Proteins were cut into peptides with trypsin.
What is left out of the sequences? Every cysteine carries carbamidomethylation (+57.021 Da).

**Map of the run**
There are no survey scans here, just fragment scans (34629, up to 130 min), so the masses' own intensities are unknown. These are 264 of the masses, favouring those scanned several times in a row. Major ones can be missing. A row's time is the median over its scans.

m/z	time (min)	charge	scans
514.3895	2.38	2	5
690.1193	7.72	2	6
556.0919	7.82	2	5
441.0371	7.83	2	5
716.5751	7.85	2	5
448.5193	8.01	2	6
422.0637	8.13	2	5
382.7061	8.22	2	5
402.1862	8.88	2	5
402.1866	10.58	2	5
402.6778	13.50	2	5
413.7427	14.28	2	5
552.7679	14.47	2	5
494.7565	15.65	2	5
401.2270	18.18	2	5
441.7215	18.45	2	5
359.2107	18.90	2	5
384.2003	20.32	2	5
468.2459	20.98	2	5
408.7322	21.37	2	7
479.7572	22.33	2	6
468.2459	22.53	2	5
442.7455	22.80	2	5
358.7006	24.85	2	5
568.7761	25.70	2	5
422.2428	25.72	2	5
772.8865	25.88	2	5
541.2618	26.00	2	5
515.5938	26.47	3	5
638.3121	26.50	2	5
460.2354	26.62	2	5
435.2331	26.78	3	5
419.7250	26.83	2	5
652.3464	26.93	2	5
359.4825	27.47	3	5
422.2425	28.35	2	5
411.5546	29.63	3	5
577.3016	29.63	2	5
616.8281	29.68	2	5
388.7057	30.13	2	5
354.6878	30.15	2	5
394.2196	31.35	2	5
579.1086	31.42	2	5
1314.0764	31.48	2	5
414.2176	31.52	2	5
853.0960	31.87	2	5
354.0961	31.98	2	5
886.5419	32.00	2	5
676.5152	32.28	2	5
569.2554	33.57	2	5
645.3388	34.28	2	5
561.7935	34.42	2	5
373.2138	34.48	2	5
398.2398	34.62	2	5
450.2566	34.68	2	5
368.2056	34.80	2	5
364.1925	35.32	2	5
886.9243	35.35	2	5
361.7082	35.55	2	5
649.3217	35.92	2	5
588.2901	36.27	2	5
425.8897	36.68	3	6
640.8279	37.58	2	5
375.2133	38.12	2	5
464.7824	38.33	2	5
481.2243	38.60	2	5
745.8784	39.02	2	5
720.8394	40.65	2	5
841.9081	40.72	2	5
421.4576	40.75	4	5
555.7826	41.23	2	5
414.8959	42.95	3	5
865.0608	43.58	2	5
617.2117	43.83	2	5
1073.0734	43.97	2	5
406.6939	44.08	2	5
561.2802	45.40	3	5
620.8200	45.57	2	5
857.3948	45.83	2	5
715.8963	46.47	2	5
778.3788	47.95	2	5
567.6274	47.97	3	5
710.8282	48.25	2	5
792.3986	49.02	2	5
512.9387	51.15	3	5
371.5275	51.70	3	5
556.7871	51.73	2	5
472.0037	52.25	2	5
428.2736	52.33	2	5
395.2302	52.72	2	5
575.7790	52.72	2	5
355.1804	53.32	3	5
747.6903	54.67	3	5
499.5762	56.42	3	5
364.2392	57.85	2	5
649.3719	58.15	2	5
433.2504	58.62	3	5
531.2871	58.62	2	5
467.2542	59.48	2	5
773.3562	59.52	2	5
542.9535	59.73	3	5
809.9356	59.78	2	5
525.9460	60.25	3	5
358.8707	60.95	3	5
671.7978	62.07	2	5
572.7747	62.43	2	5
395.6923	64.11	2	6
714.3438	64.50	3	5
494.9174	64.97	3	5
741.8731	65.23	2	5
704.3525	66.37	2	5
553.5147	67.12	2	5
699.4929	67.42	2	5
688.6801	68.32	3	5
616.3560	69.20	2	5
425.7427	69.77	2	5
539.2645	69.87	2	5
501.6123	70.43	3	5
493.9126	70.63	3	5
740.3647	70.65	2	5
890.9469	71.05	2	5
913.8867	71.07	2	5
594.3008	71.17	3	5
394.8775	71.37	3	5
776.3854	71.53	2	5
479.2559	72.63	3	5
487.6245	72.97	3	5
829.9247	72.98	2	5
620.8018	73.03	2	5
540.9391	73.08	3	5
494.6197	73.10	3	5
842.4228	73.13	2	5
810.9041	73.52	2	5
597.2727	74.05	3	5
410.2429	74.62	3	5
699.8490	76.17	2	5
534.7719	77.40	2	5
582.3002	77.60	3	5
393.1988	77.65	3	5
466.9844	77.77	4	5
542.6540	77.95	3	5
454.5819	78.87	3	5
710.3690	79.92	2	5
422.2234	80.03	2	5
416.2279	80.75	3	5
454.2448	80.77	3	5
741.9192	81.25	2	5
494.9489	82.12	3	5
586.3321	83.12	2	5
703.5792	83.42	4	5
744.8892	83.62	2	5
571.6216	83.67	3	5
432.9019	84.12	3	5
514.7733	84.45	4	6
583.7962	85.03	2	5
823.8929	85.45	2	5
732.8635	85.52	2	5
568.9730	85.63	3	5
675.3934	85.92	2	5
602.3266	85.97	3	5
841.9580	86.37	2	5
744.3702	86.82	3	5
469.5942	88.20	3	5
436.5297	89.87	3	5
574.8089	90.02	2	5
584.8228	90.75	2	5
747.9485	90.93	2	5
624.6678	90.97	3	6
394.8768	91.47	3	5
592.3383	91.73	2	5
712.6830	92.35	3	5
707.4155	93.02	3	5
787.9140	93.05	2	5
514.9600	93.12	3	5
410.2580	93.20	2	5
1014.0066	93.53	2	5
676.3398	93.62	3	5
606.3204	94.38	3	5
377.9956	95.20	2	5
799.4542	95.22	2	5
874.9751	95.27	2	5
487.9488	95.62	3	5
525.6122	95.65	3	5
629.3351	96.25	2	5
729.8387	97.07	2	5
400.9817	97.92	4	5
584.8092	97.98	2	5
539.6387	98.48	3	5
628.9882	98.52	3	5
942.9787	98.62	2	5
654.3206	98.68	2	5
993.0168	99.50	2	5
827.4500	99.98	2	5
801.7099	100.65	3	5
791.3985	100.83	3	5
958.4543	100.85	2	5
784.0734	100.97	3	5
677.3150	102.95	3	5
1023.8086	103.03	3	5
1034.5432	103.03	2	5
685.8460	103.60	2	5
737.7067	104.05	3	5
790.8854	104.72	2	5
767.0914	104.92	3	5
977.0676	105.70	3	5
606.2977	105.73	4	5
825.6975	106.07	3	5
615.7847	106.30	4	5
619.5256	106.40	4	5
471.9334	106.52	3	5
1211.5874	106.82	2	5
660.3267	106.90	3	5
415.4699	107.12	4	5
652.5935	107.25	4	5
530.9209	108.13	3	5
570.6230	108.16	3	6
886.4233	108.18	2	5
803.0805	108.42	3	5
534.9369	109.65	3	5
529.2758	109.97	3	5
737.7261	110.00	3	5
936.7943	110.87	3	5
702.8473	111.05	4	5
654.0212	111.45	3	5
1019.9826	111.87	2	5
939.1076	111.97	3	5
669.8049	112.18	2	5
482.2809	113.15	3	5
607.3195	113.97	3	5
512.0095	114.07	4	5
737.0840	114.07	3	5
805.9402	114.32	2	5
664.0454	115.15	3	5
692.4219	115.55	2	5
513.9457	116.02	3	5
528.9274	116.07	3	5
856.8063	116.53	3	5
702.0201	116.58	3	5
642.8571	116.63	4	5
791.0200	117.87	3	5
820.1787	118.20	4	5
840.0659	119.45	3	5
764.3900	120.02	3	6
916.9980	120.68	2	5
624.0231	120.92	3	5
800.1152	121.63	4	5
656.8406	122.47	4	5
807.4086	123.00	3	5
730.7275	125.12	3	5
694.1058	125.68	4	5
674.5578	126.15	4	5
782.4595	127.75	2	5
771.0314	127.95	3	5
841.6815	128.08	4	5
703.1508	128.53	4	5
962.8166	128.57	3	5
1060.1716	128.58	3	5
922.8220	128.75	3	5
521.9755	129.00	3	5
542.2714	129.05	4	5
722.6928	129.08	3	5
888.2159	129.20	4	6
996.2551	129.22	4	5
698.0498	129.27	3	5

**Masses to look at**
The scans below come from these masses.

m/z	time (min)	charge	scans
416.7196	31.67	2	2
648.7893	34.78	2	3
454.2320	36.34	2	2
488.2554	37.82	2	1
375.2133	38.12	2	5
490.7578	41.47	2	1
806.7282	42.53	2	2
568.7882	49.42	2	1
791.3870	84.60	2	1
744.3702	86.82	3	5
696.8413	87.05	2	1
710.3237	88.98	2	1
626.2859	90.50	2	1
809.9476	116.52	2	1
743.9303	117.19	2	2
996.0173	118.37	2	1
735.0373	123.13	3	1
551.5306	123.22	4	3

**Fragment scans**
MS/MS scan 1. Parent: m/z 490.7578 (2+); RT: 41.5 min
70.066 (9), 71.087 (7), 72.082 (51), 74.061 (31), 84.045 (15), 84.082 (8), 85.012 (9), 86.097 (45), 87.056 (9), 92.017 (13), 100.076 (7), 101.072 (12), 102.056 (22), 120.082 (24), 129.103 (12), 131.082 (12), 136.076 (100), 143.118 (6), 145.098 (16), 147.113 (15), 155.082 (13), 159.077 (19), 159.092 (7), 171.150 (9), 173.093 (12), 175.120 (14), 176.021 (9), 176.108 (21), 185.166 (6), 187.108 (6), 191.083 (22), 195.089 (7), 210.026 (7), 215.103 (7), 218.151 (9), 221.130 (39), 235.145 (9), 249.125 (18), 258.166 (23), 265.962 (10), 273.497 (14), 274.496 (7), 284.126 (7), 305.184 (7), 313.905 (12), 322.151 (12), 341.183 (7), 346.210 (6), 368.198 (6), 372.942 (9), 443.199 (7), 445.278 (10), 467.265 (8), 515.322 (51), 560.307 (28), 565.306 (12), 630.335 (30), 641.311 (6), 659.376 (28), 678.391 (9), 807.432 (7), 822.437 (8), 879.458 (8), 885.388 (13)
Interpretation: TGYVDVQAK, 0.99
Marked peaks:
70.066 9 n/a
71.087 7 n/a
72.082 51 imm. V
74.061 31 a(1)
84.045 15 imm. Q-NH3
84.082 8 imm. K-NH3
85.012 9 n/a
86.097 45 n/a
87.056 9 n/a
92.017 13 n/a
100.076 7 n/a
101.072 12 imm. Q
102.056 22 n/a
120.082 24 n/a
129.103 12 y(1)-H2O
131.082 12 a(2)
136.076 100 imm. Y
143.118 6 n/a
145.098 16 n/a
147.113 15 y(1)
155.082 13 n/a
159.077 19 b(2)
159.092 7 n/a
171.150 9 n/a
173.093 12 n/a
175.120 14 n/a
176.021 9 n/a
176.108 21 n/a
185.166 6 n/a
187.108 6 n/a
191.083 22 n/a
195.089 7 n/a
210.026 7 n/a
215.103 7 n/a
218.151 9 y(2)
221.130 39 n/a
235.145 9 n/a
249.125 18 n/a
258.166 23 n/a
265.962 10 n/a
273.497 14 n/a
274.496 7 n/a
284.126 7 n/a
305.184 7 n/a
313.905 12 n/a
322.151 12 n/a
341.183 7 n/a
346.210 6 y(3)
368.198 6 n/a
372.942 9 n/a
443.199 7 n/a
445.278 10 y(4)
467.265 8 n/a
515.322 51 n/a
560.307 28 y(5)
565.306 12 n/a
630.335 30 n/a
641.311 6 n/a
659.376 28 y(6)
678.391 9 n/a
807.432 7 n/a
822.437 8 y(7)
879.458 8 y(8)
885.388 13 n/a

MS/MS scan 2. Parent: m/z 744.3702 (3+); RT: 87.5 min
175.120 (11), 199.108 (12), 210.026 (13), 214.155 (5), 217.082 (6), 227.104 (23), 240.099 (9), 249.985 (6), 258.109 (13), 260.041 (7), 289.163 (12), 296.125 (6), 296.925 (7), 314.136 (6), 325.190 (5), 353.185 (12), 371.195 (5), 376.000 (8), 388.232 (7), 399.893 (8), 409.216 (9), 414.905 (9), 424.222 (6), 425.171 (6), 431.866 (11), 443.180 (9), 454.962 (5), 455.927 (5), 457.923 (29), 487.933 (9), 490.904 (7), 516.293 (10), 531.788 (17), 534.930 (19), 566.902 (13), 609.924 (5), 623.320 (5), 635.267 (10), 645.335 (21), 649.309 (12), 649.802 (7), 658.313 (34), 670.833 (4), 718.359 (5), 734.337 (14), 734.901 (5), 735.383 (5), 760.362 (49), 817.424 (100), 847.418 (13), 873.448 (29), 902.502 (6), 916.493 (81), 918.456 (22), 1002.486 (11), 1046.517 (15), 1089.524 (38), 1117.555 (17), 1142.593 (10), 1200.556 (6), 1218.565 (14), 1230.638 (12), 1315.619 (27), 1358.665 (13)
Interpretation: VSRPVYDVPESEIDEQVNR, 0.99
Marked peaks:
175.120 11 y(1)
199.108 12 int(PE-CO)
210.026 13 n/a
214.155 5 n/a
217.082 6 int(ES)
227.104 23 int(PE)
240.099 9 int(EQ-H2O)
249.985 6 n/a
258.109 13 int(EQ)
260.041 7 n/a
289.163 12 y(2)
296.125 6 int(PES-H2O)
296.925 7 n/a
314.136 6 int(PES)
325.190 5 n/a
353.185 12 n/a
371.195 5 n/a
376.000 8 n/a
388.232 7 y(3)
399.893 8 n/a
409.216 9 b(7)²⁺
414.905 9 n/a
424.222 6 n/a
425.171 6 n/a
431.866 11 n/a
443.180 9 int(PESE)
454.962 5 n/a
455.927 5 n/a
457.923 29 n/a
487.933 9 n/a
490.904 7 n/a
516.293 10 y(4)
531.788 17 n/a
534.930 19 n/a
566.902 13 n/a
609.924 5 n/a
623.320 5 n/a
635.267 10 n/a
645.335 21 y(5)
649.309 12 y(11)-H2O²⁺
649.802 7 y(11)-NH3²⁺
658.313 34 y(11)²⁺
670.833 4 b(12)-H2O²⁺
718.359 5 n/a
734.337 14 n/a
734.901 5 n/a
735.383 5 n/a
760.362 49 y(6)
817.424 100 b(7)
847.418 13 n/a
873.448 29 y(7)
902.502 6 n/a
916.493 81 b(8)
918.456 22 n/a
1002.486 11 y(8)
1046.517 15 n/a
1089.524 38 y(9)
1117.555 17 n/a
1142.593 10 b(10)
1200.556 6 y(10)-H2O
1218.565 14 y(10)
1230.638 12 n/a
1315.619 27 y(11)
1358.665 13 b(12)

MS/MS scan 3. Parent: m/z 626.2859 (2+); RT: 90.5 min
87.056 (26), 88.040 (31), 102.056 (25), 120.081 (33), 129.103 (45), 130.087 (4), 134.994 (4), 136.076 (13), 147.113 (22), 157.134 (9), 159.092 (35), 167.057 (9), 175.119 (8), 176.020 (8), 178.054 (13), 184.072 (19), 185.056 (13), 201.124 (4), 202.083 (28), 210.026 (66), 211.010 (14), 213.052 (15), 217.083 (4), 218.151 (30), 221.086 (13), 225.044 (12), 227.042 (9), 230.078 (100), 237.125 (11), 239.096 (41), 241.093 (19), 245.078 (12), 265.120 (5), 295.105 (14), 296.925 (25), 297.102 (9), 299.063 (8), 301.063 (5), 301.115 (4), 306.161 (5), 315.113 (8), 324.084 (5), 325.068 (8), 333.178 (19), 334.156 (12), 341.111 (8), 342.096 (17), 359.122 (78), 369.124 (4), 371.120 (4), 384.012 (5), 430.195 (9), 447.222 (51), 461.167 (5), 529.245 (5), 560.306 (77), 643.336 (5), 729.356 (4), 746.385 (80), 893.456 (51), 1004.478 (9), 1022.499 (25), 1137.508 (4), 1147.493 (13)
Interpretation: NDEFWLNDAK, 0.99
Marked peaks:
87.056 26 a(1)
88.040 31 imm. D
102.056 25 imm. E
120.081 33 imm. F
129.103 45 y(1)-H2O
130.087 4 y(1)-NH3
134.994 4 n/a
136.076 13 n/a
147.113 22 y(1)
157.134 9 n/a
159.092 35 imm. W
167.057 9 n/a
175.119 8 n/a
176.020 8 n/a
178.054 13 n/a
184.072 19 n/a
185.056 13 n/a
201.124 4 y(2)-NH3
202.083 28 a(2)
210.026 66 n/a
211.010 14 n/a
213.052 15 b(2)-NH3
217.083 4 int(DE-CO)
218.151 30 y(2)
221.086 13 n/a
225.044 12 n/a
227.042 9 n/a
230.078 100 b(2)
237.125 11 n/a
239.096 41 n/a
241.093 19 n/a
245.078 12 int(DE)
265.120 5 n/a
295.105 14 n/a
296.925 25 n/a
297.102 9 n/a
299.063 8 n/a
301.063 5 n/a
301.115 4 int(NDA)
306.161 5 int(FW-CO)
315.113 8 n/a
324.084 5 n/a
325.068 8 n/a
333.178 19 y(3)
334.156 12 int(FW)
341.111 8 b(3)-H2O
342.096 17 b(3)-NH3
359.122 78 b(3)
369.124 4 n/a
371.120 4 n/a
384.012 5 n/a
430.195 9 y(4)-NH3
447.222 51 y(4)
461.167 5 n/a
529.245 5 int(WLND)
560.306 77 y(5)
643.336 5 n/a
729.356 4 y(6)-NH3
746.385 80 y(6)
893.456 51 y(7)
1004.478 9 n/a
1022.499 25 y(8)
1137.508 4 n/a
1147.493 13 n/a

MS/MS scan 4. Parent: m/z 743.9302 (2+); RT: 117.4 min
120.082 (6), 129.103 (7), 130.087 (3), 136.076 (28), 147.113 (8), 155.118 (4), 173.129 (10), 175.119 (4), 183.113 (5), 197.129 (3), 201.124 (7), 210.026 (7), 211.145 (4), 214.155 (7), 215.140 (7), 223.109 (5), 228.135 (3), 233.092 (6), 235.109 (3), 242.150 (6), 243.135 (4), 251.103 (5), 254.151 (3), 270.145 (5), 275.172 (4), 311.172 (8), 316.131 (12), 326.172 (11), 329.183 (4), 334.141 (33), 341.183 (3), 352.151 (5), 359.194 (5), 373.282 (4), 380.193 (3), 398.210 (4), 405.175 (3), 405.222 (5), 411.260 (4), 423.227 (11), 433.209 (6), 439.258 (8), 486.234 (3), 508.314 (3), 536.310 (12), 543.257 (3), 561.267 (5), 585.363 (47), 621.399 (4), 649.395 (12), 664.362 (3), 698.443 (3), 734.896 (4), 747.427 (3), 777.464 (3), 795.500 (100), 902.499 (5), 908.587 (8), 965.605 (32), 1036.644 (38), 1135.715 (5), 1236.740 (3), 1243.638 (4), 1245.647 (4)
Interpretation: YSTVAGIPLPDLIK, 0.99
Marked peaks:
120.082 6 n/a
129.103 7 y(1)-H2O
130.087 3 y(1)-NH3
136.076 28 imm. Y
147.113 8 y(1)
155.118 4 n/a
173.129 10 int(TV-CO)
175.119 4 n/a
183.113 5 int(TV-H2O)
197.129 3 n/a
201.124 7 int(TV)
210.026 7 n/a
211.145 4 int(IP)
214.155 7 n/a
215.140 7 n/a
223.109 5 a(2)
228.135 3 int(VAG)
233.092 6 b(2)-H2O
235.109 3 n/a
242.150 6 int(AGI)
243.135 4 n/a
251.103 5 b(2)
254.151 3 n/a
270.145 5 n/a
275.172 4 n/a
311.172 8 n/a
316.131 12 n/a
326.172 11 int(LPD)
329.183 4 int(TVAG)
334.141 33 b(3)-H2O
341.183 3 n/a
352.151 5 b(3)
359.194 5 int(STVA)
373.282 4 y(3)
380.193 3 n/a
398.210 4 n/a
405.175 3 n/a
405.222 5 n/a
411.260 4 n/a
423.227 11 int(PLPD)
433.209 6 b(4)-H2O
439.258 8 int(LPDL)
486.234 3 n/a
508.314 3 n/a
536.310 12 int(PLPDL)
543.257 3 n/a
561.267 5 b(6)-H2O
585.363 47 y(5)
621.399 4 n/a
649.395 12 int(PLPDLI)
664.362 3 n/a
698.443 3 y(6)
734.896 4 n/a
747.427 3 n/a
777.464 3 n/a
795.500 100 y(7)
902.499 5 b(9)
908.587 8 y(8)
965.605 32 y(9)
1036.644 38 y(10)
1135.715 5 y(11)
1236.740 3 n/a
1243.638 4 n/a
1245.647 4 n/a

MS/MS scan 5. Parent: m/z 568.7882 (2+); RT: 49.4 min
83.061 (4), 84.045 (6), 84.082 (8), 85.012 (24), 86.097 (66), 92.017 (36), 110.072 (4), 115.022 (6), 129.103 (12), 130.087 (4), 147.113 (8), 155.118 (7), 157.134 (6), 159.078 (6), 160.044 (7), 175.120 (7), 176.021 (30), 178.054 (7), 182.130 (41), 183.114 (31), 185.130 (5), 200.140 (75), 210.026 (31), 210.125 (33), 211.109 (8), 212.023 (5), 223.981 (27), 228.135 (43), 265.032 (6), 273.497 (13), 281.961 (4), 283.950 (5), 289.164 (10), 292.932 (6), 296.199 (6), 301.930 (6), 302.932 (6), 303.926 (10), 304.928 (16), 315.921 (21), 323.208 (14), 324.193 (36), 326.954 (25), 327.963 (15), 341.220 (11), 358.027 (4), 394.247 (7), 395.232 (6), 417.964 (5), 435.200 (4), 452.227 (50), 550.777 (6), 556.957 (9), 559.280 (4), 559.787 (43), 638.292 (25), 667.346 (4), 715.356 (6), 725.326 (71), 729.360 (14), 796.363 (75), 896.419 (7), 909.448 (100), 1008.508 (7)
Interpretation: QVLASADYGGR, 0.99
Marked peaks:
83.061 4 n/a
84.045 6 imm. Q-NH3
84.082 8 n/a
85.012 24 n/a
86.097 66 imm. L/I
92.017 36 n/a
110.072 4 n/a
115.022 6 n/a
129.103 12 n/a
130.087 4 n/a
147.113 8 n/a
155.118 7 n/a
157.134 6 int(LA-CO)
159.078 6 int(AS)
160.044 7 n/a
175.120 7 y(1)
176.021 30 n/a
178.054 7 n/a
182.130 41 n/a
183.114 31 n/a
185.130 5 int(LA)
200.140 75 a(2)
210.026 31 n/a
210.125 33 b(2)-H2O
211.109 8 b(2)-NH3
212.023 5 n/a
223.981 27 n/a
228.135 43 b(2)
265.032 6 n/a
273.497 13 n/a
281.961 4 n/a
283.950 5 n/a
289.164 10 y(3)
292.932 6 n/a
296.199 6 n/a
301.930 6 n/a
302.932 6 n/a
303.926 10 n/a
304.928 16 n/a
315.921 21 n/a
323.208 14 b(3)-H2O
324.193 36 b(3)-NH3
326.954 25 n/a
327.963 15 n/a
341.220 11 b(3)
358.027 4 n/a
394.247 7 b(4)-H2O
395.232 6 b(4)-NH3
417.964 5 n/a
435.200 4 y(4)-NH3
452.227 50 y(4)
550.777 6 n/a
556.957 9 n/a
559.280 4 n/a
559.787 43 parent-H2O²⁺
638.292 25 y(6)
667.346 4 b(7)-H2O
715.356 6 n/a
725.326 71 y(7)
729.360 14 n/a
796.363 75 y(8)
896.419 7 n/a
909.448 100 y(9)
1008.508 7 y(10)

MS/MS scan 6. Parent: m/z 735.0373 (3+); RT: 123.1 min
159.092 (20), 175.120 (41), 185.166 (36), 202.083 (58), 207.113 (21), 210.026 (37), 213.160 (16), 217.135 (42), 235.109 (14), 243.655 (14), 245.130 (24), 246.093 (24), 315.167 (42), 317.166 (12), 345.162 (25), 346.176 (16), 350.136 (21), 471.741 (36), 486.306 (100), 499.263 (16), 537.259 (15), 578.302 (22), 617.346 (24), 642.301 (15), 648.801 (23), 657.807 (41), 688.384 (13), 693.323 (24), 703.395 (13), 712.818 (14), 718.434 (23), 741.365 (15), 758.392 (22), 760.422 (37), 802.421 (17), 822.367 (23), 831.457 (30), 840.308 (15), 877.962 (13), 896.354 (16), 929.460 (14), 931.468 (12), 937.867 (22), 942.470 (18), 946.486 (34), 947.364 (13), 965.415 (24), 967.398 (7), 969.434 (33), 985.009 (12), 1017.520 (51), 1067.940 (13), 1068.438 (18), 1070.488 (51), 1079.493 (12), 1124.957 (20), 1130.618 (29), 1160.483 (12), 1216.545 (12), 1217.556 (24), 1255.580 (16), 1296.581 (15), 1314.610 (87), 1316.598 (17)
Interpretation: YADVKLDHMLADAGGMQLVR, 0.99
Marked peaks:
159.092 20 n/a
175.120 41 y(1)
185.166 36 n/a
202.083 58 n/a
207.113 21 a(2)
210.026 37 n/a
213.160 16 n/a
217.135 42 n/a
235.109 14 b(2)
243.655 14 n/a
245.130 24 n/a
246.093 24 int(GGM)
315.167 42 n/a
317.166 12 n/a
345.162 25 n/a
346.176 16 n/a
350.136 21 b(3)
471.741 36 b(8)²⁺
486.306 100 n/a
499.263 16 n/a
537.259 15 b(9)²⁺
578.302 22 n/a
617.346 24 n/a
642.301 15 n/a
648.801 23 n/a
657.807 41 n/a
688.384 13 n/a
693.323 24 n/a
703.395 13 y(6)
712.818 14 n/a
718.434 23 n/a
741.365 15 n/a
758.392 22 n/a
760.422 37 y(7)
802.421 17 n/a
822.367 23 n/a
831.457 30 y(8)
840.308 15 n/a
877.962 13 y(16)²⁺
896.354 16 n/a
929.460 14 y(9)-NH3
931.468 12 n/a
937.867 22 n/a
942.470 18 b(8)
946.486 34 y(9)
947.364 13 n/a
965.415 24 n/a
967.398 7 n/a
969.434 33 n/a
985.009 12 y(18)²⁺
1017.520 51 y(10)
1067.940 13 n/a
1068.438 18 n/a
1070.488 51 n/a
1079.493 12 n/a
1124.957 20 n/a
1130.618 29 y(11)
1160.483 12 n/a
1216.545 12 n/a
1217.556 24 n/a
1255.580 16 n/a
1296.581 15 n/a
1314.610 87 n/a
1316.598 17 n/a

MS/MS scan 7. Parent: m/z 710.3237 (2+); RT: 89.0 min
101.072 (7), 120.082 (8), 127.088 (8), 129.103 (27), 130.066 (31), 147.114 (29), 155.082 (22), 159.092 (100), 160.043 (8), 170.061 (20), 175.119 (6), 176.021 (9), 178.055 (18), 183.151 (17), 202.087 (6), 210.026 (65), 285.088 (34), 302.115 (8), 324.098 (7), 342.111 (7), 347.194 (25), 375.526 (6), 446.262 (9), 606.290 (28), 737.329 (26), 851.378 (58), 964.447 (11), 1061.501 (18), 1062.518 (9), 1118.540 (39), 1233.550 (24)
Interpretation: WDGPINMCVAEK, 0.99
Marked peaks:
101.072 7 n/a
120.082 8 n/a
127.088 8 int(GP-CO)
129.103 27 y(1)-H2O
130.066 31 n/a
147.114 29 y(1)
155.082 22 int(GP)
159.092 100 imm. W
160.043 8 n/a
170.061 20 n/a
175.119 6 n/a
176.021 9 n/a
178.055 18 n/a
183.151 17 n/a
202.087 6 n/a
210.026 65 n/a
285.088 34 n/a
302.115 8 b(2)
324.098 7 n/a
342.111 7 n/a
347.194 25 y(3)
375.526 6 n/a
446.262 9 y(4)
606.290 28 y(5)
737.329 26 y(6)
851.378 58 y(7)
964.447 11 y(8)
1061.501 18 y(9)
1062.518 9 n/a
1118.540 39 y(10)
1233.550 24 y(11)

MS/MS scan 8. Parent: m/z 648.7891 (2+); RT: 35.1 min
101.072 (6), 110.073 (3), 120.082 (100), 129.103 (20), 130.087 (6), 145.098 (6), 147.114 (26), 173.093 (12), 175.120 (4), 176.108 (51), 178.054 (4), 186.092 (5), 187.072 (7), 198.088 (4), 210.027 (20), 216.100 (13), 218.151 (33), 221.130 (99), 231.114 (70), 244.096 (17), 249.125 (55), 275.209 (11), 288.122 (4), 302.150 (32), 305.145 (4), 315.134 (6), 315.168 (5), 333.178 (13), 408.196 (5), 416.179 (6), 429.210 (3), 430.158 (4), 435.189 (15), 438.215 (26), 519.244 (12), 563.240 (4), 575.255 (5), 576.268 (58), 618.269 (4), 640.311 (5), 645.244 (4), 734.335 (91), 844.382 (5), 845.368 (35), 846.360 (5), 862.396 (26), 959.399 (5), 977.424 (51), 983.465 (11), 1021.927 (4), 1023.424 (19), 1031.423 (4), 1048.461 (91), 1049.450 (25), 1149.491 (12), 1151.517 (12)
Interpretation: FTADQSAGGEDAK, 0.99
Marked peaks:
101.072 6 imm. Q
110.073 3 n/a
120.082 100 imm. F
129.103 20 y(1)-H2O
130.087 6 y(1)-NH3
145.098 6 int(TA-CO)
147.114 26 y(1)
173.093 12 int(TA)
175.120 4 n/a
176.108 51 n/a
178.054 4 n/a
186.092 5 n/a
187.072 7 int(AD)
198.088 4 int(QS-H2O)
210.027 20 n/a
216.100 13 int(QS)
218.151 33 y(2)
221.130 99 a(2)
231.114 70 b(2)-H2O
244.096 17 int(DQ)
249.125 55 b(2)
275.209 11 n/a
288.122 4 int(TAD)
302.150 32 b(3)-H2O
305.145 4 n/a
315.134 6 int(ADQ)
315.168 5 y(3)-H2O
333.178 13 y(3)
408.196 5 n/a
416.179 6 int(TADQ)
429.210 3 n/a
430.158 4 n/a
435.189 15 b(4)
438.215 26 n/a
519.244 12 y(5)
563.240 4 n/a
575.255 5 y(12)²⁺
576.268 58 y(6)
618.269 4 n/a
640.311 5 n/a
645.244 4 n/a
734.335 91 y(8)
844.382 5 y(9)-H2O
845.368 35 y(9)-NH3
846.360 5 n/a
862.396 26 y(9)
959.399 5 n/a
977.424 51 y(10)
983.465 11 n/a
1021.927 4 n/a
1023.424 19 n/a
1031.423 4 n/a
1048.461 91 y(11)
1049.450 25 n/a
1149.491 12 n/a
1151.517 12 n/a

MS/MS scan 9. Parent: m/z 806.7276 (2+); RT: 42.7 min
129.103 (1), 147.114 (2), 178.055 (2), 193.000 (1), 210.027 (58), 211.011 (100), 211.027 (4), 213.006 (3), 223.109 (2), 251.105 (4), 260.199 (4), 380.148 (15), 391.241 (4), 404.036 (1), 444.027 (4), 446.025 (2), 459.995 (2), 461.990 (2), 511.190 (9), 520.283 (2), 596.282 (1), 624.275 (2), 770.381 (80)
Interpretation: unidentified

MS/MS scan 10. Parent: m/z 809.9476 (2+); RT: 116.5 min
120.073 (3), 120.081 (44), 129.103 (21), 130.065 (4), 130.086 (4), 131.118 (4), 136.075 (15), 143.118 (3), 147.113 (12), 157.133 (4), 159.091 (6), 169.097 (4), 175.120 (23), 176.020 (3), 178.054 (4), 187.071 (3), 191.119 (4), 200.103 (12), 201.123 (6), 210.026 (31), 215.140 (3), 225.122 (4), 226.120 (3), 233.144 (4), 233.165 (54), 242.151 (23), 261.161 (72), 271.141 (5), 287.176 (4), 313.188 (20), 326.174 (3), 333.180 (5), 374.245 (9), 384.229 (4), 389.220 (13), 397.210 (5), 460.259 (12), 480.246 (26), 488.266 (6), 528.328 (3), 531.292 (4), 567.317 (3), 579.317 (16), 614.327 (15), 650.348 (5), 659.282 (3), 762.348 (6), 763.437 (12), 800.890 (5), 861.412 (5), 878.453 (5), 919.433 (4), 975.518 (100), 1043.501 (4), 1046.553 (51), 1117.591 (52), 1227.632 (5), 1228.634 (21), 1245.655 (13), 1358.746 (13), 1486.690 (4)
Interpretation: LFIQAAPDLAVFGEK, 0.99
Marked peaks:
120.073 3 n/a
120.081 44 imm. F
129.103 21 y(1)-H2O
130.065 4 n/a
130.086 4 y(1)-NH3
131.118 4 n/a
136.075 15 n/a
143.118 3 n/a
147.113 12 y(1)
157.133 4 n/a
159.091 6 n/a
169.097 4 int(AP)
175.120 23 n/a
176.020 3 n/a
178.054 4 n/a
187.071 3 int(GE)
191.119 4 n/a
200.103 12 int(QA)
201.123 6 n/a
210.026 31 n/a
215.140 3 n/a
225.122 4 n/a
226.120 3 n/a
233.144 4 n/a
233.165 54 a(2)
242.151 23 int(IQ)
261.161 72 b(2)
271.141 5 int(QAA)
287.176 4 n/a
313.188 20 int(IQA)
326.174 3 int(PDL)
333.180 5 y(3)
374.245 9 b(3)
384.229 4 n/a
389.220 13 int(FIQ)
397.210 5 int(APDL)
460.259 12 int(FIQA)
480.246 26 y(4)
488.266 6 y(9)²⁺
528.328 3 n/a
531.292 4 n/a
567.317 3 n/a
579.317 16 y(5)
614.327 15 y(12)-H2O²⁺
650.348 5 y(6)
659.282 3 n/a
762.348 6 n/a
763.437 12 y(7)
800.890 5 n/a
861.412 5 n/a
878.453 5 y(8)
919.433 4 n/a
975.518 100 y(9)
1043.501 4 n/a
1046.553 51 y(10)
1117.591 52 y(11)
1227.632 5 y(12)-H2O
1228.634 21 y(12)-NH3
1245.655 13 y(12)
1358.746 13 y(13)
1486.690 4 n/a

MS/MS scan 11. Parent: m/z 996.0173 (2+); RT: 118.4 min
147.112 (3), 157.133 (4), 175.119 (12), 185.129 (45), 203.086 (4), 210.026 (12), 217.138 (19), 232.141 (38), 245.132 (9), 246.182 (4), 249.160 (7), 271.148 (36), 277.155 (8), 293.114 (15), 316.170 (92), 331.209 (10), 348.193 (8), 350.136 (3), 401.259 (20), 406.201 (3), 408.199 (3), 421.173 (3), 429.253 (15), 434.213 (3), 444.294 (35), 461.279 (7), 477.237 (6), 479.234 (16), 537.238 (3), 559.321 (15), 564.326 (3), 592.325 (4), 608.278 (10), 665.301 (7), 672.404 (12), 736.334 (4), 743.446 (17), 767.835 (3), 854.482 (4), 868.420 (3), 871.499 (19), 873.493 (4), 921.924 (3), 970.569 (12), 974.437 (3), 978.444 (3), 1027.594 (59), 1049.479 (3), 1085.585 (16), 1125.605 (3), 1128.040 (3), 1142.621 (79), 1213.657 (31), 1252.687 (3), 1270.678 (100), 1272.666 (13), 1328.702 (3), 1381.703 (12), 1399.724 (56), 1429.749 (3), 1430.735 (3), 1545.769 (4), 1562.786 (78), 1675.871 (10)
Interpretation: IAMIYEGAN(deam)GVQALDLVGR, 0.99
Marked peaks:
147.112 3 n/a
157.133 4 a(2)
175.119 12 y(1)
185.129 45 b(2)
203.086 4 int(AM)
210.026 12 n/a
217.138 19 int(MI-CO)
232.141 38 y(2)
245.132 9 int(MI)
246.182 4 n/a
249.160 7 int(IY-CO)
271.148 36 n/a
277.155 8 int(IY)
293.114 15 int(YE)
316.170 92 b(3)
331.209 10 y(3)
348.193 8 n/a
350.136 3 int(YEG)
401.259 20 a(4)
406.201 3 int(IYE)
408.199 3 int(MIY)
421.173 3 int(YEGA)
429.253 15 b(4)
434.213 3 n/a
444.294 35 y(4)
461.279 7 n/a
477.237 6 n/a
479.234 16 int(AMIY)
537.238 3 int(MIYE)
559.321 15 y(5)
564.326 3 n/a
592.325 4 n/a
608.278 10 n/a
665.301 7 n/a
672.404 12 y(6)
736.334 4 n/a
743.446 17 y(7)
767.835 3 n/a
854.482 4 y(8)-NH3
868.420 3 n/a
871.499 19 y(8)
873.493 4 n/a
921.924 3 n/a
970.569 12 y(9)
974.437 3 n/a
978.444 3 n/a
1027.594 59 y(10)
1049.479 3 n/a
1085.585 16 n/a
1125.605 3 n/a
1128.040 3 n/a
1142.621 79 y(11)
1213.657 31 y(12)
1252.687 3 n/a
1270.678 100 y(13)
1272.666 13 n/a
1328.702 3 n/a
1381.703 12 y(14)-H2O
1399.724 56 y(14)
1429.749 3 n/a
1430.735 3 n/a
1545.769 4 y(15)-NH3
1562.786 78 y(15)
1675.871 10 y(16)

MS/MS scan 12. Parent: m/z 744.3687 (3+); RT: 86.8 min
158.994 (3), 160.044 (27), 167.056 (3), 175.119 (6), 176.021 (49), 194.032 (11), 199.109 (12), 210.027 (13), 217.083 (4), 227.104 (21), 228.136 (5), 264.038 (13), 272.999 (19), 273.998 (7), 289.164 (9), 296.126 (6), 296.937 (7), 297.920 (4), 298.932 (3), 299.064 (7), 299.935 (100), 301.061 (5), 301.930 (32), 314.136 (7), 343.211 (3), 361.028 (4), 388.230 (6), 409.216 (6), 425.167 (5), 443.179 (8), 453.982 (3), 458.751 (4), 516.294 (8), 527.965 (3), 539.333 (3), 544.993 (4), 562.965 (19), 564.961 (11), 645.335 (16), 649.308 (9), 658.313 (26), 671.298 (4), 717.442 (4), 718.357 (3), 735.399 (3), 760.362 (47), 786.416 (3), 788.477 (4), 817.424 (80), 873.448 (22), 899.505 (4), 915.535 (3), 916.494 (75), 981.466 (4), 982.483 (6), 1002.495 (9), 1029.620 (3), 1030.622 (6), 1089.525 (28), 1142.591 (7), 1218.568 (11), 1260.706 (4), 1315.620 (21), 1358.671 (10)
The same precursor as scan 2. The peaks in common include that scan's y(5), y(6), y(7), y(8), y(9), y(10), y(11) and y(11)²⁺.
Interpretation: VSRPVYDVPESEIDEQVNR, 0.99
Marked peaks:
158.994 3 n/a
160.044 27 n/a
167.056 3 n/a
175.119 6 y(1)
176.021 49 n/a
194.032 11 n/a
199.109 12 int(PE-CO)
210.027 13 n/a
217.083 4 int(ES)
227.104 21 int(PE)
228.136 5 int(QV)
264.038 13 n/a
272.999 19 n/a
273.998 7 n/a
289.164 9 y(2)
296.126 6 int(PES-H2O)
296.937 7 n/a
297.920 4 n/a
298.932 3 n/a
299.064 7 n/a
299.935 100 n/a
301.061 5 n/a
301.930 32 n/a
314.136 7 int(PES)
343.211 3 b(3)
361.028 4 n/a
388.230 6 y(3)
409.216 6 b(7)²⁺
425.167 5 n/a
443.179 8 int(PESE)
453.982 3 n/a
458.751 4 b(8)²⁺
516.294 8 y(4)
527.965 3 n/a
539.333 3 b(5)
544.993 4 n/a
562.965 19 n/a
564.961 11 n/a
645.335 16 y(5)
649.308 9 y(11)-H2O²⁺
658.313 26 y(11)²⁺
671.298 4 n/a
717.442 4 n/a
718.357 3 n/a
735.399 3 n/a
760.362 47 y(6)
786.416 3 n/a
788.477 4 n/a
817.424 80 b(7)
873.448 22 y(7)
899.505 4 n/a
915.535 3 n/a
916.494 75 b(8)
981.466 4 n/a
982.483 6 n/a
1002.495 9 y(8)
1029.620 3 n/a
1030.622 6 n/a
1089.525 28 y(9)
1142.591 7 b(10)
1218.568 11 y(10)
1260.706 4 n/a
1315.620 21 y(11)
1358.671 10 b(12)

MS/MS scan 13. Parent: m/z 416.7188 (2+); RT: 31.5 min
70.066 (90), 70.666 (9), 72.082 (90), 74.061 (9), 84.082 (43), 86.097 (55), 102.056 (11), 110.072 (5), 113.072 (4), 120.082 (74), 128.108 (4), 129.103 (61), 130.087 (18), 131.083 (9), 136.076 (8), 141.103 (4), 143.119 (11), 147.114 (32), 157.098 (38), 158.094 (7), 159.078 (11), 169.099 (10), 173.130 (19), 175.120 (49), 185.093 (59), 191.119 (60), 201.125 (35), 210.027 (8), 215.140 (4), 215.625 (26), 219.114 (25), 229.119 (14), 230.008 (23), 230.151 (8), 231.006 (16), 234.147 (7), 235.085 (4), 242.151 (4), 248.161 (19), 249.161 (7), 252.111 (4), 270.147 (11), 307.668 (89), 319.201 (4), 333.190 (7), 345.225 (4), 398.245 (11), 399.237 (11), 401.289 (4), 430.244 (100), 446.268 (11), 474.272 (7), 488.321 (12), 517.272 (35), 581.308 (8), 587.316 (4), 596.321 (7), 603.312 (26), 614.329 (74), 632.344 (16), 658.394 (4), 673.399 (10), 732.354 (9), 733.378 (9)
Interpretation: FAPSPTGR, 0.98
Marked peaks:
70.066 90 imm. P
70.666 9 n/a
72.082 90 n/a
74.061 9 imm. T
84.082 43 n/a
86.097 55 n/a
102.056 11 n/a
110.072 5 n/a
113.072 4 n/a
120.082 74 imm. F
128.108 4 n/a
129.103 61 n/a
130.087 18 n/a
131.083 9 int(TG-CO)
136.076 8 n/a
141.103 4 int(AP-CO)
143.119 11 n/a
147.114 32 n/a
157.098 38 int(PS-CO)
158.094 7 y(1)-NH3
159.078 11 int(TG)
169.099 10 int(AP)
173.130 19 n/a
175.120 49 y(1)
185.093 59 int(PS)
191.119 60 a(2)
201.125 35 n/a
210.027 8 n/a
215.140 4 n/a
215.625 26 y(4)²⁺
219.114 25 b(2)
229.119 14 n/a
230.008 23 n/a
230.151 8 n/a
231.006 16 n/a
234.147 7 n/a
235.085 4 n/a
242.151 4 n/a
248.161 19 n/a
249.161 7 n/a
252.111 4 n/a
270.147 11 n/a
307.668 89 y(6)²⁺
319.201 4 n/a
333.190 7 y(3)
345.225 4 n/a
398.245 11 n/a
399.237 11 n/a
401.289 4 n/a
430.244 100 y(4)
446.268 11 n/a
474.272 7 n/a
488.321 12 n/a
517.272 35 y(5)
581.308 8 n/a
587.316 4 n/a
596.321 7 y(6)-H2O
603.312 26 n/a
614.329 74 y(6)
632.344 16 n/a
658.394 4 n/a
673.399 10 n/a
732.354 9 n/a
733.378 9 n/a

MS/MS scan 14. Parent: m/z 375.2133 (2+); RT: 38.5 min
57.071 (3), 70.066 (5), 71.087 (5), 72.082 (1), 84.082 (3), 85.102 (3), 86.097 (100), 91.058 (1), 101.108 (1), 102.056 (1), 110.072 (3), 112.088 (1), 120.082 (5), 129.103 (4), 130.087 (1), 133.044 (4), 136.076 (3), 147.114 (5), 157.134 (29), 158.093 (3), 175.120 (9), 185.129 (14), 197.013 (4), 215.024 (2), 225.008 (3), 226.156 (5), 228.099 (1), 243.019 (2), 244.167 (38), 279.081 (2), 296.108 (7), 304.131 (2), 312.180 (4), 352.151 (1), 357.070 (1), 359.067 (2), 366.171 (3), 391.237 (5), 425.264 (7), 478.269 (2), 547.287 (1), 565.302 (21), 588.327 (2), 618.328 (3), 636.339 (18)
Interpretation: LASSFPK, 0.99
Marked peaks:
57.071 3 n/a
70.066 5 imm. P
71.087 5 n/a
72.082 1 n/a
84.082 3 imm. K-NH3
85.102 3 n/a
86.097 100 imm. L/I
91.058 1 n/a
101.108 1 imm. K
102.056 1 n/a
110.072 3 n/a
112.088 1 n/a
120.082 5 imm. F
129.103 4 y(1)-H2O
130.087 1 y(1)-NH3
133.044 4 n/a
136.076 3 n/a
147.114 5 y(1)
157.134 29 a(2)
158.093 3 n/a
175.120 9 n/a
185.129 14 b(2)
197.013 4 n/a
215.024 2 n/a
225.008 3 n/a
226.156 5 y(2)-H2O
228.099 1 n/a
243.019 2 n/a
244.167 38 y(2)
279.081 2 n/a
296.108 7 n/a
304.131 2 n/a
312.180 4 n/a
352.151 1 n/a
357.070 1 n/a
359.067 2 n/a
366.171 3 n/a
391.237 5 y(3)
425.264 7 n/a
478.269 2 y(4)
547.287 1 y(5)-H2O
565.302 21 y(5)
588.327 2 n/a
618.328 3 y(6)-H2O
636.339 18 y(6)

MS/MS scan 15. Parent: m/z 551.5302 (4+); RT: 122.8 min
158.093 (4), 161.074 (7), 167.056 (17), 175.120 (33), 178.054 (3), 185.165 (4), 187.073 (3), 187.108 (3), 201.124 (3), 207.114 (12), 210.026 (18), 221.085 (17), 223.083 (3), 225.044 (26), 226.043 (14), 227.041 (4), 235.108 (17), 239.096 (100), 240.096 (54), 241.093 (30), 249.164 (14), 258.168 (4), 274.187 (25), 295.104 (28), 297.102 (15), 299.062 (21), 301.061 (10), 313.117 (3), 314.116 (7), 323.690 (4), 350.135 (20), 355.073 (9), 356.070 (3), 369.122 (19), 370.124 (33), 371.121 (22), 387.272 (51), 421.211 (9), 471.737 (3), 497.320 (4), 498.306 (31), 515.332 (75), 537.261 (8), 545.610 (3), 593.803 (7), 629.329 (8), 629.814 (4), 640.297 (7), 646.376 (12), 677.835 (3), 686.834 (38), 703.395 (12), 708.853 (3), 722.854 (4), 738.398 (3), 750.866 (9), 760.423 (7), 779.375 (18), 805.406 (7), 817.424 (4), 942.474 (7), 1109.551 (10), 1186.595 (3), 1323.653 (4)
Same neutral mass as scan 6, at another charge and at about the same time. Shared peaks include scan 6's b(2), b(3), b(8), b(8)²⁺, b(9)²⁺, y(1), y(6) and y(7).
Interpretation: YADVKLDHMLADAGGMQLVR, 0.99
Marked peaks:
158.093 4 y(1)-NH3
161.074 7 n/a
167.056 17 n/a
175.120 33 y(1)
178.054 3 n/a
185.165 4 n/a
187.073 3 int(AD)
187.108 3 n/a
201.124 3 n/a
207.114 12 a(2)
210.026 18 n/a
221.085 17 n/a
223.083 3 n/a
225.044 26 n/a
226.043 14 n/a
227.041 4 n/a
235.108 17 b(2)
239.096 100 n/a
240.096 54 n/a
241.093 30 n/a
249.164 14 n/a
258.168 4 y(4)²⁺
274.187 25 y(2)
295.104 28 n/a
297.102 15 n/a
299.062 21 n/a
301.061 10 n/a
313.117 3 n/a
314.116 7 n/a
323.690 4 y(5)²⁺
350.135 20 b(3)
355.073 9 n/a
356.070 3 n/a
369.122 19 n/a
370.124 33 n/a
371.121 22 n/a
387.272 51 y(3)
421.211 9 n/a
471.737 3 b(8)²⁺
497.320 4 y(4)-H2O
498.306 31 y(4)-NH3
515.332 75 y(4)
537.261 8 b(9)²⁺
545.610 3 n/a
593.803 7 b(10)²⁺
629.329 8 b(11)²⁺
629.814 4 n/a
640.297 7 n/a
646.376 12 y(5)
677.835 3 b(12)-H2O²⁺
686.834 38 b(12)²⁺
703.395 12 y(6)
708.853 3 n/a
722.854 4 n/a
738.398 3 n/a
750.866 9 b(14)²⁺
760.423 7 y(7)
779.375 18 b(15)²⁺
805.406 7 b(7)
817.424 4 n/a
942.474 7 b(8)
1109.551 10 n/a
1186.595 3 b(10)
1323.653 4 n/a

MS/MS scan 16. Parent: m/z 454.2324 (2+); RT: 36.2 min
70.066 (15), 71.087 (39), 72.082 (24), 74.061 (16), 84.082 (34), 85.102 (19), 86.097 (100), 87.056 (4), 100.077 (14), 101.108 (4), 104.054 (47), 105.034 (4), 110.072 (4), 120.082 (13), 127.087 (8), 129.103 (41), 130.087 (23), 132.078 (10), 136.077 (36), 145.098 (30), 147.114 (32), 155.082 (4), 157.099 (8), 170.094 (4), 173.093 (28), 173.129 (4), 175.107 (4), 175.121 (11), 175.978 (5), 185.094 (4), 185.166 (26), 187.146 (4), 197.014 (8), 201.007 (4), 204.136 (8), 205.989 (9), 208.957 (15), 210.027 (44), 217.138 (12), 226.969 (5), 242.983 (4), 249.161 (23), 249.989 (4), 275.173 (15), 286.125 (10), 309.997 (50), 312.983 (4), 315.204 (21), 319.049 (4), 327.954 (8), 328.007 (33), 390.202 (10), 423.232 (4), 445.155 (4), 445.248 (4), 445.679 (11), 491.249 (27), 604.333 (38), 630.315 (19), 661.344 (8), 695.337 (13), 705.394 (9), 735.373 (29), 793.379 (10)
Interpretation: ATMLTDAGK, 0.99
Marked peaks:
70.066 15 n/a
71.087 39 n/a
72.082 24 n/a
74.061 16 imm. T
84.082 34 imm. K-NH3
85.102 19 n/a
86.097 100 imm. L/I
87.056 4 n/a
100.077 14 n/a
101.108 4 imm. K
104.054 47 imm. M
105.034 4 n/a
110.072 4 n/a
120.082 13 n/a
127.087 8 n/a
129.103 41 y(1)-H2O
130.087 23 y(1)-NH3
132.078 10 n/a
136.077 36 n/a
145.098 30 a(2)
147.114 32 y(1)
155.082 4 b(2)-H2O
157.099 8 n/a
170.094 4 n/a
173.093 28 b(2)
173.129 4 n/a
175.107 4 n/a
175.121 11 n/a
175.978 5 n/a
185.094 4 n/a
185.166 26 n/a
187.146 4 n/a
197.014 8 n/a
201.007 4 n/a
204.136 8 y(2)
205.989 9 n/a
208.957 15 n/a
210.027 44 n/a
217.138 12 n/a
226.969 5 n/a
242.983 4 n/a
249.161 23 n/a
249.989 4 n/a
275.173 15 y(3)
286.125 10 b(3)-H2O
309.997 50 n/a
312.983 4 n/a
315.204 21 n/a
319.049 4 n/a
327.954 8 n/a
328.007 33 n/a
390.202 10 y(4)
423.232 4 n/a
445.155 4 n/a
445.248 4 n/a
445.679 11 n/a
491.249 27 y(5)
604.333 38 y(6)
630.315 19 n/a
661.344 8 n/a
695.337 13 n/a
705.394 9 n/a
735.373 29 y(7)
793.379 10 n/a

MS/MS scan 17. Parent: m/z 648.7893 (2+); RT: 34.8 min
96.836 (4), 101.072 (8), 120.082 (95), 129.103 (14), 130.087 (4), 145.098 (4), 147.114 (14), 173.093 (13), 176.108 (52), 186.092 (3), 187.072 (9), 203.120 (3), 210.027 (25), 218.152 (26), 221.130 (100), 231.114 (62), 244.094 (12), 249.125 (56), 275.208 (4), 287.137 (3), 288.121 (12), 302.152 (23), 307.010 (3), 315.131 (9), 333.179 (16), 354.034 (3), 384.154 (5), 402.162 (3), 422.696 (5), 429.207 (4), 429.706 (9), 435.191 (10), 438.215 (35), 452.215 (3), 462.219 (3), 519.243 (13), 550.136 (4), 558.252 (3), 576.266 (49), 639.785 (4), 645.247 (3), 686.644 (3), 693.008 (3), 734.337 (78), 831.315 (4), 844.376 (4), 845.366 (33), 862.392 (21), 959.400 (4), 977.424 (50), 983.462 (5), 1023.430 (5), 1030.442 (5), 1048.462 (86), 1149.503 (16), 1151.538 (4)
The same precursor as scan 8 and at about the same time. Shared peaks include scan 8's y(2), y(3), y(5), y(6), y(8), y(9), y(10) and y(11).
Interpretation: FTADQSAGGEDAK, 0.99
Marked peaks:
96.836 4 n/a
101.072 8 imm. Q
120.082 95 imm. F
129.103 14 y(1)-H2O
130.087 4 y(1)-NH3
145.098 4 int(TA-CO)
147.114 14 y(1)
173.093 13 int(TA)
176.108 52 n/a
186.092 3 n/a
187.072 9 int(AD)
203.120 3 n/a
210.027 25 n/a
218.152 26 y(2)
221.130 100 a(2)
231.114 62 b(2)-H2O
244.094 12 int(DQ)
249.125 56 b(2)
275.208 4 n/a
287.137 3 int(QSA)
288.121 12 int(TAD)
302.152 23 b(3)-H2O
307.010 3 n/a
315.131 9 int(ADQ)
333.179 16 y(3)
354.034 3 n/a
384.154 5 n/a
402.162 3 int(ADQS)
422.696 5 y(9)-H2O²⁺
429.207 4 n/a
429.706 9 n/a
435.191 10 b(4)
438.215 35 n/a
452.215 3 n/a
462.219 3 y(4)
519.243 13 y(5)
550.136 4 n/a
558.252 3 y(6)-H2O
576.266 49 y(6)
639.785 4 parent-H2O²⁺
645.247 3 n/a
686.644 3 n/a
693.008 3 n/a
734.337 78 y(8)
831.315 4 n/a
844.376 4 n/a
845.366 33 y(9)-NH3
862.392 21 y(9)
959.400 4 n/a
977.424 50 y(10)
983.462 5 n/a
1023.430 5 n/a
1030.442 5 y(11)-H2O
1048.462 86 y(11)
1149.503 16 y(12)
1151.538 4 n/a

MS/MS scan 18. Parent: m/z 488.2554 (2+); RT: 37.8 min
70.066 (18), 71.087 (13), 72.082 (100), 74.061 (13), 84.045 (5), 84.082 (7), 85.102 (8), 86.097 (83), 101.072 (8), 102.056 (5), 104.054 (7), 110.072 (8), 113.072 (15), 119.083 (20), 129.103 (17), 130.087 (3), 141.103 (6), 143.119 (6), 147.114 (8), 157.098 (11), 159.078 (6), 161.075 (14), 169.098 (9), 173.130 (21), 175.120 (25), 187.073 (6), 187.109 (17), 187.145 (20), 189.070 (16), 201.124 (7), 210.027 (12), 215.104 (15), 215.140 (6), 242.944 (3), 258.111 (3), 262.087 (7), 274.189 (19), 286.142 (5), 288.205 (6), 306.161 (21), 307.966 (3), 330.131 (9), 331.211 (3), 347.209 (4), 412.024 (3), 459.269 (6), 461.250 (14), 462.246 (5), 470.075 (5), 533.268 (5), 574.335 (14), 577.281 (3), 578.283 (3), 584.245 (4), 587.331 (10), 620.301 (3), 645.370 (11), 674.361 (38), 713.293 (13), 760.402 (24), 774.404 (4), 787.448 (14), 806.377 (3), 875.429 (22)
Interpretation: GMISQQGVR, 0.99
Marked peaks:
70.066 18 n/a
71.087 13 n/a
72.082 100 imm. V
74.061 13 n/a
84.045 5 imm. Q-NH3
84.082 7 n/a
85.102 8 n/a
86.097 83 imm. L/I
101.072 8 imm. Q
102.056 5 n/a
104.054 7 imm. M
110.072 8 n/a
113.072 15 n/a
119.083 20 n/a
129.103 17 int(GV-CO)
130.087 3 n/a
141.103 6 n/a
143.119 6 n/a
147.114 8 n/a
157.098 11 int(GV)
159.078 6 n/a
161.075 14 a(2)
169.098 9 n/a
173.130 21 int(IS-CO)
175.120 25 y(1)
187.073 6 n/a
187.109 17 n/a
187.145 20 n/a
189.070 16 b(2)
201.124 7 int(IS)
210.027 12 n/a
215.104 15 n/a
215.140 6 n/a
242.944 3 n/a
258.111 3 n/a
262.087 7 n/a
274.189 19 y(2)
286.142 5 n/a
288.205 6 n/a
306.161 21 n/a
307.966 3 n/a
330.131 9 n/a
331.211 3 y(3)
347.209 4 n/a
412.024 3 n/a
459.269 6 y(4)
461.250 14 n/a
462.246 5 n/a
470.075 5 n/a
533.268 5 n/a
574.335 14 n/a
577.281 3 n/a
578.283 3 n/a
584.245 4 n/a
587.331 10 y(5)
620.301 3 n/a
645.370 11 n/a
674.361 38 y(6)
713.293 13 n/a
760.402 24 n/a
774.404 4 n/a
787.448 14 y(7)
806.377 3 n/a
875.429 22 n/a
Probable second peptide in the scan: VDDALNATR/2 at m/z 487.75, with 215.10 b(2) | 330.13 b(3) | 461.25 y(4) | 574.34 y(5) | 645.37 y(6) | 760.40 y(7) | 875.43 y(8)

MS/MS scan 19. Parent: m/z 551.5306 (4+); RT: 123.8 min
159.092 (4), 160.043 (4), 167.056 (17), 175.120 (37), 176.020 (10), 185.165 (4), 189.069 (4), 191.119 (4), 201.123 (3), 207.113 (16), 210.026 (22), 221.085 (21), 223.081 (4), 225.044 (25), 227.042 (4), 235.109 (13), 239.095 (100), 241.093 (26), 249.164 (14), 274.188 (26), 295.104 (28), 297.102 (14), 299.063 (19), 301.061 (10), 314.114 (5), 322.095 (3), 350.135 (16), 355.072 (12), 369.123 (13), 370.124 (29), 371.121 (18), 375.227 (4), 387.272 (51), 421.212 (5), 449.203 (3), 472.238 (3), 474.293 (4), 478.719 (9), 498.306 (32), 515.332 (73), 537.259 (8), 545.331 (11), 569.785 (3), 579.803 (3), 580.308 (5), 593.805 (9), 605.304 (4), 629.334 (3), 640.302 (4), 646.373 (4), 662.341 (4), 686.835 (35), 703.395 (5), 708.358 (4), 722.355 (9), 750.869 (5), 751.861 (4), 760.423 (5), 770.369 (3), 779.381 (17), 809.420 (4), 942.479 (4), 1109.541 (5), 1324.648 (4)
The same precursor as scan 15. The peaks in common include that scan's b(15)²⁺, y(1), y(2), y(3), y(4), y(5), y(6) and y(7).
Interpretation: YADVKLDHMLADAGGMQLVR, 0.99
Marked peaks:
159.092 4 n/a
160.043 4 n/a
167.056 17 n/a
175.120 37 y(1)
176.020 10 n/a
185.165 4 n/a
189.069 4 int(GM)
191.119 4 n/a
201.123 3 n/a
207.113 16 a(2)
210.026 22 n/a
221.085 21 n/a
223.081 4 n/a
225.044 25 n/a
227.042 4 n/a
235.109 13 b(2)
239.095 100 n/a
241.093 26 n/a
249.164 14 n/a
274.188 26 y(2)
295.104 28 n/a
297.102 14 n/a
299.063 19 n/a
301.061 10 n/a
314.114 5 n/a
322.095 3 n/a
350.135 16 b(3)
355.072 12 n/a
369.123 13 n/a
370.124 29 n/a
371.121 18 n/a
375.227 4 n/a
387.272 51 y(3)
421.212 5 a(4)
449.203 3 b(4)
472.238 3 n/a
474.293 4 n/a
478.719 9 n/a
498.306 32 y(4)-NH3
515.332 73 y(4)
537.259 8 b(9)²⁺
545.331 11 n/a
569.785 3 n/a
579.803 3 n/a
580.308 5 n/a
593.805 9 b(10)²⁺
605.304 4 n/a
629.334 3 n/a
640.302 4 n/a
646.373 4 y(5)
662.341 4 n/a
686.835 35 b(12)²⁺
703.395 5 y(6)
708.358 4 n/a
722.355 9 b(13)²⁺
750.869 5 b(14)²⁺
751.861 4 n/a
760.423 5 y(7)
770.369 3 b(15)-H2O²⁺
779.381 17 b(15)²⁺
809.420 4 n/a
942.479 4 b(8)
1109.541 5 n/a
1324.648 4 n/a

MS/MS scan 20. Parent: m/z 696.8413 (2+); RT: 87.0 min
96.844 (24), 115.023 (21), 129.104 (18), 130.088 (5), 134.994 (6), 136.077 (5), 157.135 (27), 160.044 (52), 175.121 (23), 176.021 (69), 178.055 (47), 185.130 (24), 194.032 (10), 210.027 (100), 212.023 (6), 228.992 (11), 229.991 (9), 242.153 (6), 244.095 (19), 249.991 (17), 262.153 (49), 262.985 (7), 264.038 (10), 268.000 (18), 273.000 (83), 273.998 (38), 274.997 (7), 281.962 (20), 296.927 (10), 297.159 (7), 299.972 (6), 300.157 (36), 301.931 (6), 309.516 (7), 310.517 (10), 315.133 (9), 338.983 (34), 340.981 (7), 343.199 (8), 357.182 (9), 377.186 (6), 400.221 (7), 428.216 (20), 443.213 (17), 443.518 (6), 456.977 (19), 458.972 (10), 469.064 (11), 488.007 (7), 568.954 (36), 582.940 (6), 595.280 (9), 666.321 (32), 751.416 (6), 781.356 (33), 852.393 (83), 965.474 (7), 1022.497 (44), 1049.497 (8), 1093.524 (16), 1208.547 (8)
Interpretation: LADAGIADAAFDSR, 0.99
Marked peaks:
96.844 24 n/a
115.023 21 n/a
129.104 18 n/a
130.088 5 n/a
134.994 6 n/a
136.077 5 n/a
157.135 27 a(2)
160.044 52 n/a
175.121 23 y(1)
176.021 69 n/a
178.055 47 n/a
185.130 24 b(2)
194.032 10 n/a
210.027 100 n/a
212.023 6 n/a
228.992 11 n/a
229.991 9 n/a
242.153 6 int(AGI)
244.095 19 int(DAG)
249.991 17 n/a
262.153 49 y(2)
262.985 7 n/a
264.038 10 n/a
268.000 18 n/a
273.000 83 n/a
273.998 38 n/a
274.997 7 n/a
281.962 20 n/a
296.927 10 n/a
297.159 7 n/a
299.972 6 n/a
300.157 36 b(3)
301.931 6 n/a
309.516 7 n/a
310.517 10 n/a
315.133 9 int(ADAG)
338.983 34 n/a
340.981 7 n/a
343.199 8 n/a
357.182 9 int(DAGI)
377.186 6 y(3)
400.221 7 a(5)
428.216 20 b(5)
443.213 17 n/a
443.518 6 n/a
456.977 19 n/a
458.972 10 n/a
469.064 11 n/a
488.007 7 n/a
568.954 36 n/a
582.940 6 n/a
595.280 9 y(5)
666.321 32 y(6)
751.416 6 n/a
781.356 33 y(7)
852.393 83 y(8)
965.474 7 y(9)
1022.497 44 y(10)
1049.497 8 n/a
1093.524 16 y(11)
1208.547 8 y(12)

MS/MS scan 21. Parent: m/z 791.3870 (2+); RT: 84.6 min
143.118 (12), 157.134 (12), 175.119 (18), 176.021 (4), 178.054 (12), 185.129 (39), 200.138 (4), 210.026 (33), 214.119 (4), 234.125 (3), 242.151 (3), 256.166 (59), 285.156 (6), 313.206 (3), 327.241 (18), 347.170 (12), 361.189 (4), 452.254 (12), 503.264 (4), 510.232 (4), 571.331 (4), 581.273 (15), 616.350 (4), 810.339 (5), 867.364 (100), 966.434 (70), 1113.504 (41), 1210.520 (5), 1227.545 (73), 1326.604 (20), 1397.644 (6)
Interpretation: IAAVNFVGNDAYGDR, 0.99
Marked peaks:
143.118 12 n/a
157.134 12 a(2)
175.119 18 y(1)
176.021 4 n/a
178.054 12 n/a
185.129 39 b(2)
200.138 4 n/a
210.026 33 n/a
214.119 4 int(VN)
234.125 3 n/a
242.151 3 int(AAV)
256.166 59 b(3)
285.156 6 int(AVN)
313.206 3 n/a
327.241 18 n/a
347.170 12 y(3)
361.189 4 int(VNF)
452.254 12 b(5)-NH3
503.264 4 n/a
510.232 4 y(4)
571.331 4 n/a
581.273 15 y(5)
616.350 4 b(6)
810.339 5 y(7)
867.364 100 y(8)
966.434 70 y(9)
1113.504 41 y(10)
1210.520 5 y(11)-NH3
1227.545 73 y(11)
1326.604 20 y(12)
1397.644 6 y(13)

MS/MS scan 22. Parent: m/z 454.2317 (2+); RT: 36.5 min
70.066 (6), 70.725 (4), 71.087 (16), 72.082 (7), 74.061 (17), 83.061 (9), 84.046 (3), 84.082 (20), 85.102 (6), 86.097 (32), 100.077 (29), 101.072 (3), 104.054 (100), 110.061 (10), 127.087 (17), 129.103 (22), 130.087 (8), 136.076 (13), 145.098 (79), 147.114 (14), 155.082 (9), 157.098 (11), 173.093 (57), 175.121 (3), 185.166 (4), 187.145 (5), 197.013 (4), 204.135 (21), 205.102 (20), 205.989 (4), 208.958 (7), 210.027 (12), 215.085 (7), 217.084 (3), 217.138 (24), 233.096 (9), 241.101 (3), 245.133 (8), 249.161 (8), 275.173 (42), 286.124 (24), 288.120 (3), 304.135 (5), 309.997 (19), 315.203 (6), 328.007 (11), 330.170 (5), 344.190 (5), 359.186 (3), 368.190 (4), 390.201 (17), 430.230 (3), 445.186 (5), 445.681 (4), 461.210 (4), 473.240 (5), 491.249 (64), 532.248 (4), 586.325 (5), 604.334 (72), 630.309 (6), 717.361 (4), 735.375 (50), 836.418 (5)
The same precursor as scan 16 and at about the same time. Recurring here: that scan's b(2), y(1), y(2), y(3), y(4), y(5), y(6) and y(7).
Interpretation: ATMLTDAGK, 0.99
Marked peaks:
70.066 6 n/a
70.725 4 n/a
71.087 16 n/a
72.082 7 n/a
74.061 17 imm. T
83.061 9 n/a
84.046 3 n/a
84.082 20 imm. K-NH3
85.102 6 n/a
86.097 32 imm. L/I
100.077 29 n/a
101.072 3 n/a
104.054 100 imm. M
110.061 10 n/a
127.087 17 n/a
129.103 22 y(1)-H2O
130.087 8 y(1)-NH3
136.076 13 n/a
145.098 79 a(2)
147.114 14 y(1)
155.082 9 b(2)-H2O
157.098 11 n/a
173.093 57 b(2)
175.121 3 n/a
185.166 4 n/a
187.145 5 n/a
197.013 4 n/a
204.135 21 y(2)
205.102 20 int(TM-CO)
205.989 4 n/a
208.958 7 n/a
210.027 12 n/a
215.085 7 int(TM-H2O)
217.084 3 int(TD)
217.138 24 int(ML-CO)
233.096 9 int(TM)
241.101 3 n/a
245.133 8 int(ML)
249.161 8 n/a
275.173 42 y(3)
286.124 24 b(3)-H2O
288.120 3 int(TDA)
304.135 5 b(3)
309.997 19 n/a
315.203 6 n/a
328.007 11 n/a
330.170 5 int(LTD)
344.190 5 n/a
359.186 3 y(7)-H2O²⁺
368.190 4 y(7)²⁺
390.201 17 y(4)
430.230 3 n/a
445.186 5 n/a
445.681 4 n/a
461.210 4 int(MLTD)
473.240 5 y(5)-H2O
491.249 64 y(5)
532.248 4 n/a
586.325 5 y(6)-H2O
604.334 72 y(6)
630.309 6 n/a
717.361 4 y(7)-H2O
735.375 50 y(7)
836.418 5 y(8)

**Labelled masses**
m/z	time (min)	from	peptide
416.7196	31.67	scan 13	FAPSPTGR
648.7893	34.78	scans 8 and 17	FTADQSAGGEDAK
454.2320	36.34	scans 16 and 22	ATMLTDAGK
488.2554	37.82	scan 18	GMISQQGVR
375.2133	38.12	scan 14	LASSFPK
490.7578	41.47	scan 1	TGYVDVQAK
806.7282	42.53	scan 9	unlabelled
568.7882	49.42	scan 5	QVLASADYGGR
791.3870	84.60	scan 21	IAAVNFVGNDAYGDR
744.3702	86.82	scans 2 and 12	VSRPVYDVPESEIDEQVNR
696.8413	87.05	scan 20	LADAGIADAAFDSR
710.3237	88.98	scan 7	WDGPINMCVAEK
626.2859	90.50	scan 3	NDEFWLNDAK
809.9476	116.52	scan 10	LFIQAAPDLAVFGEK
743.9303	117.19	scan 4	YSTVAGIPLPDLIK
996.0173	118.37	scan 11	IAMIYEGAN(deam)GVQALDLVGR
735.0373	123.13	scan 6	YADVKLDHMLADAGGMQLVR
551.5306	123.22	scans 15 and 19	YADVKLDHMLADAGGMQLVR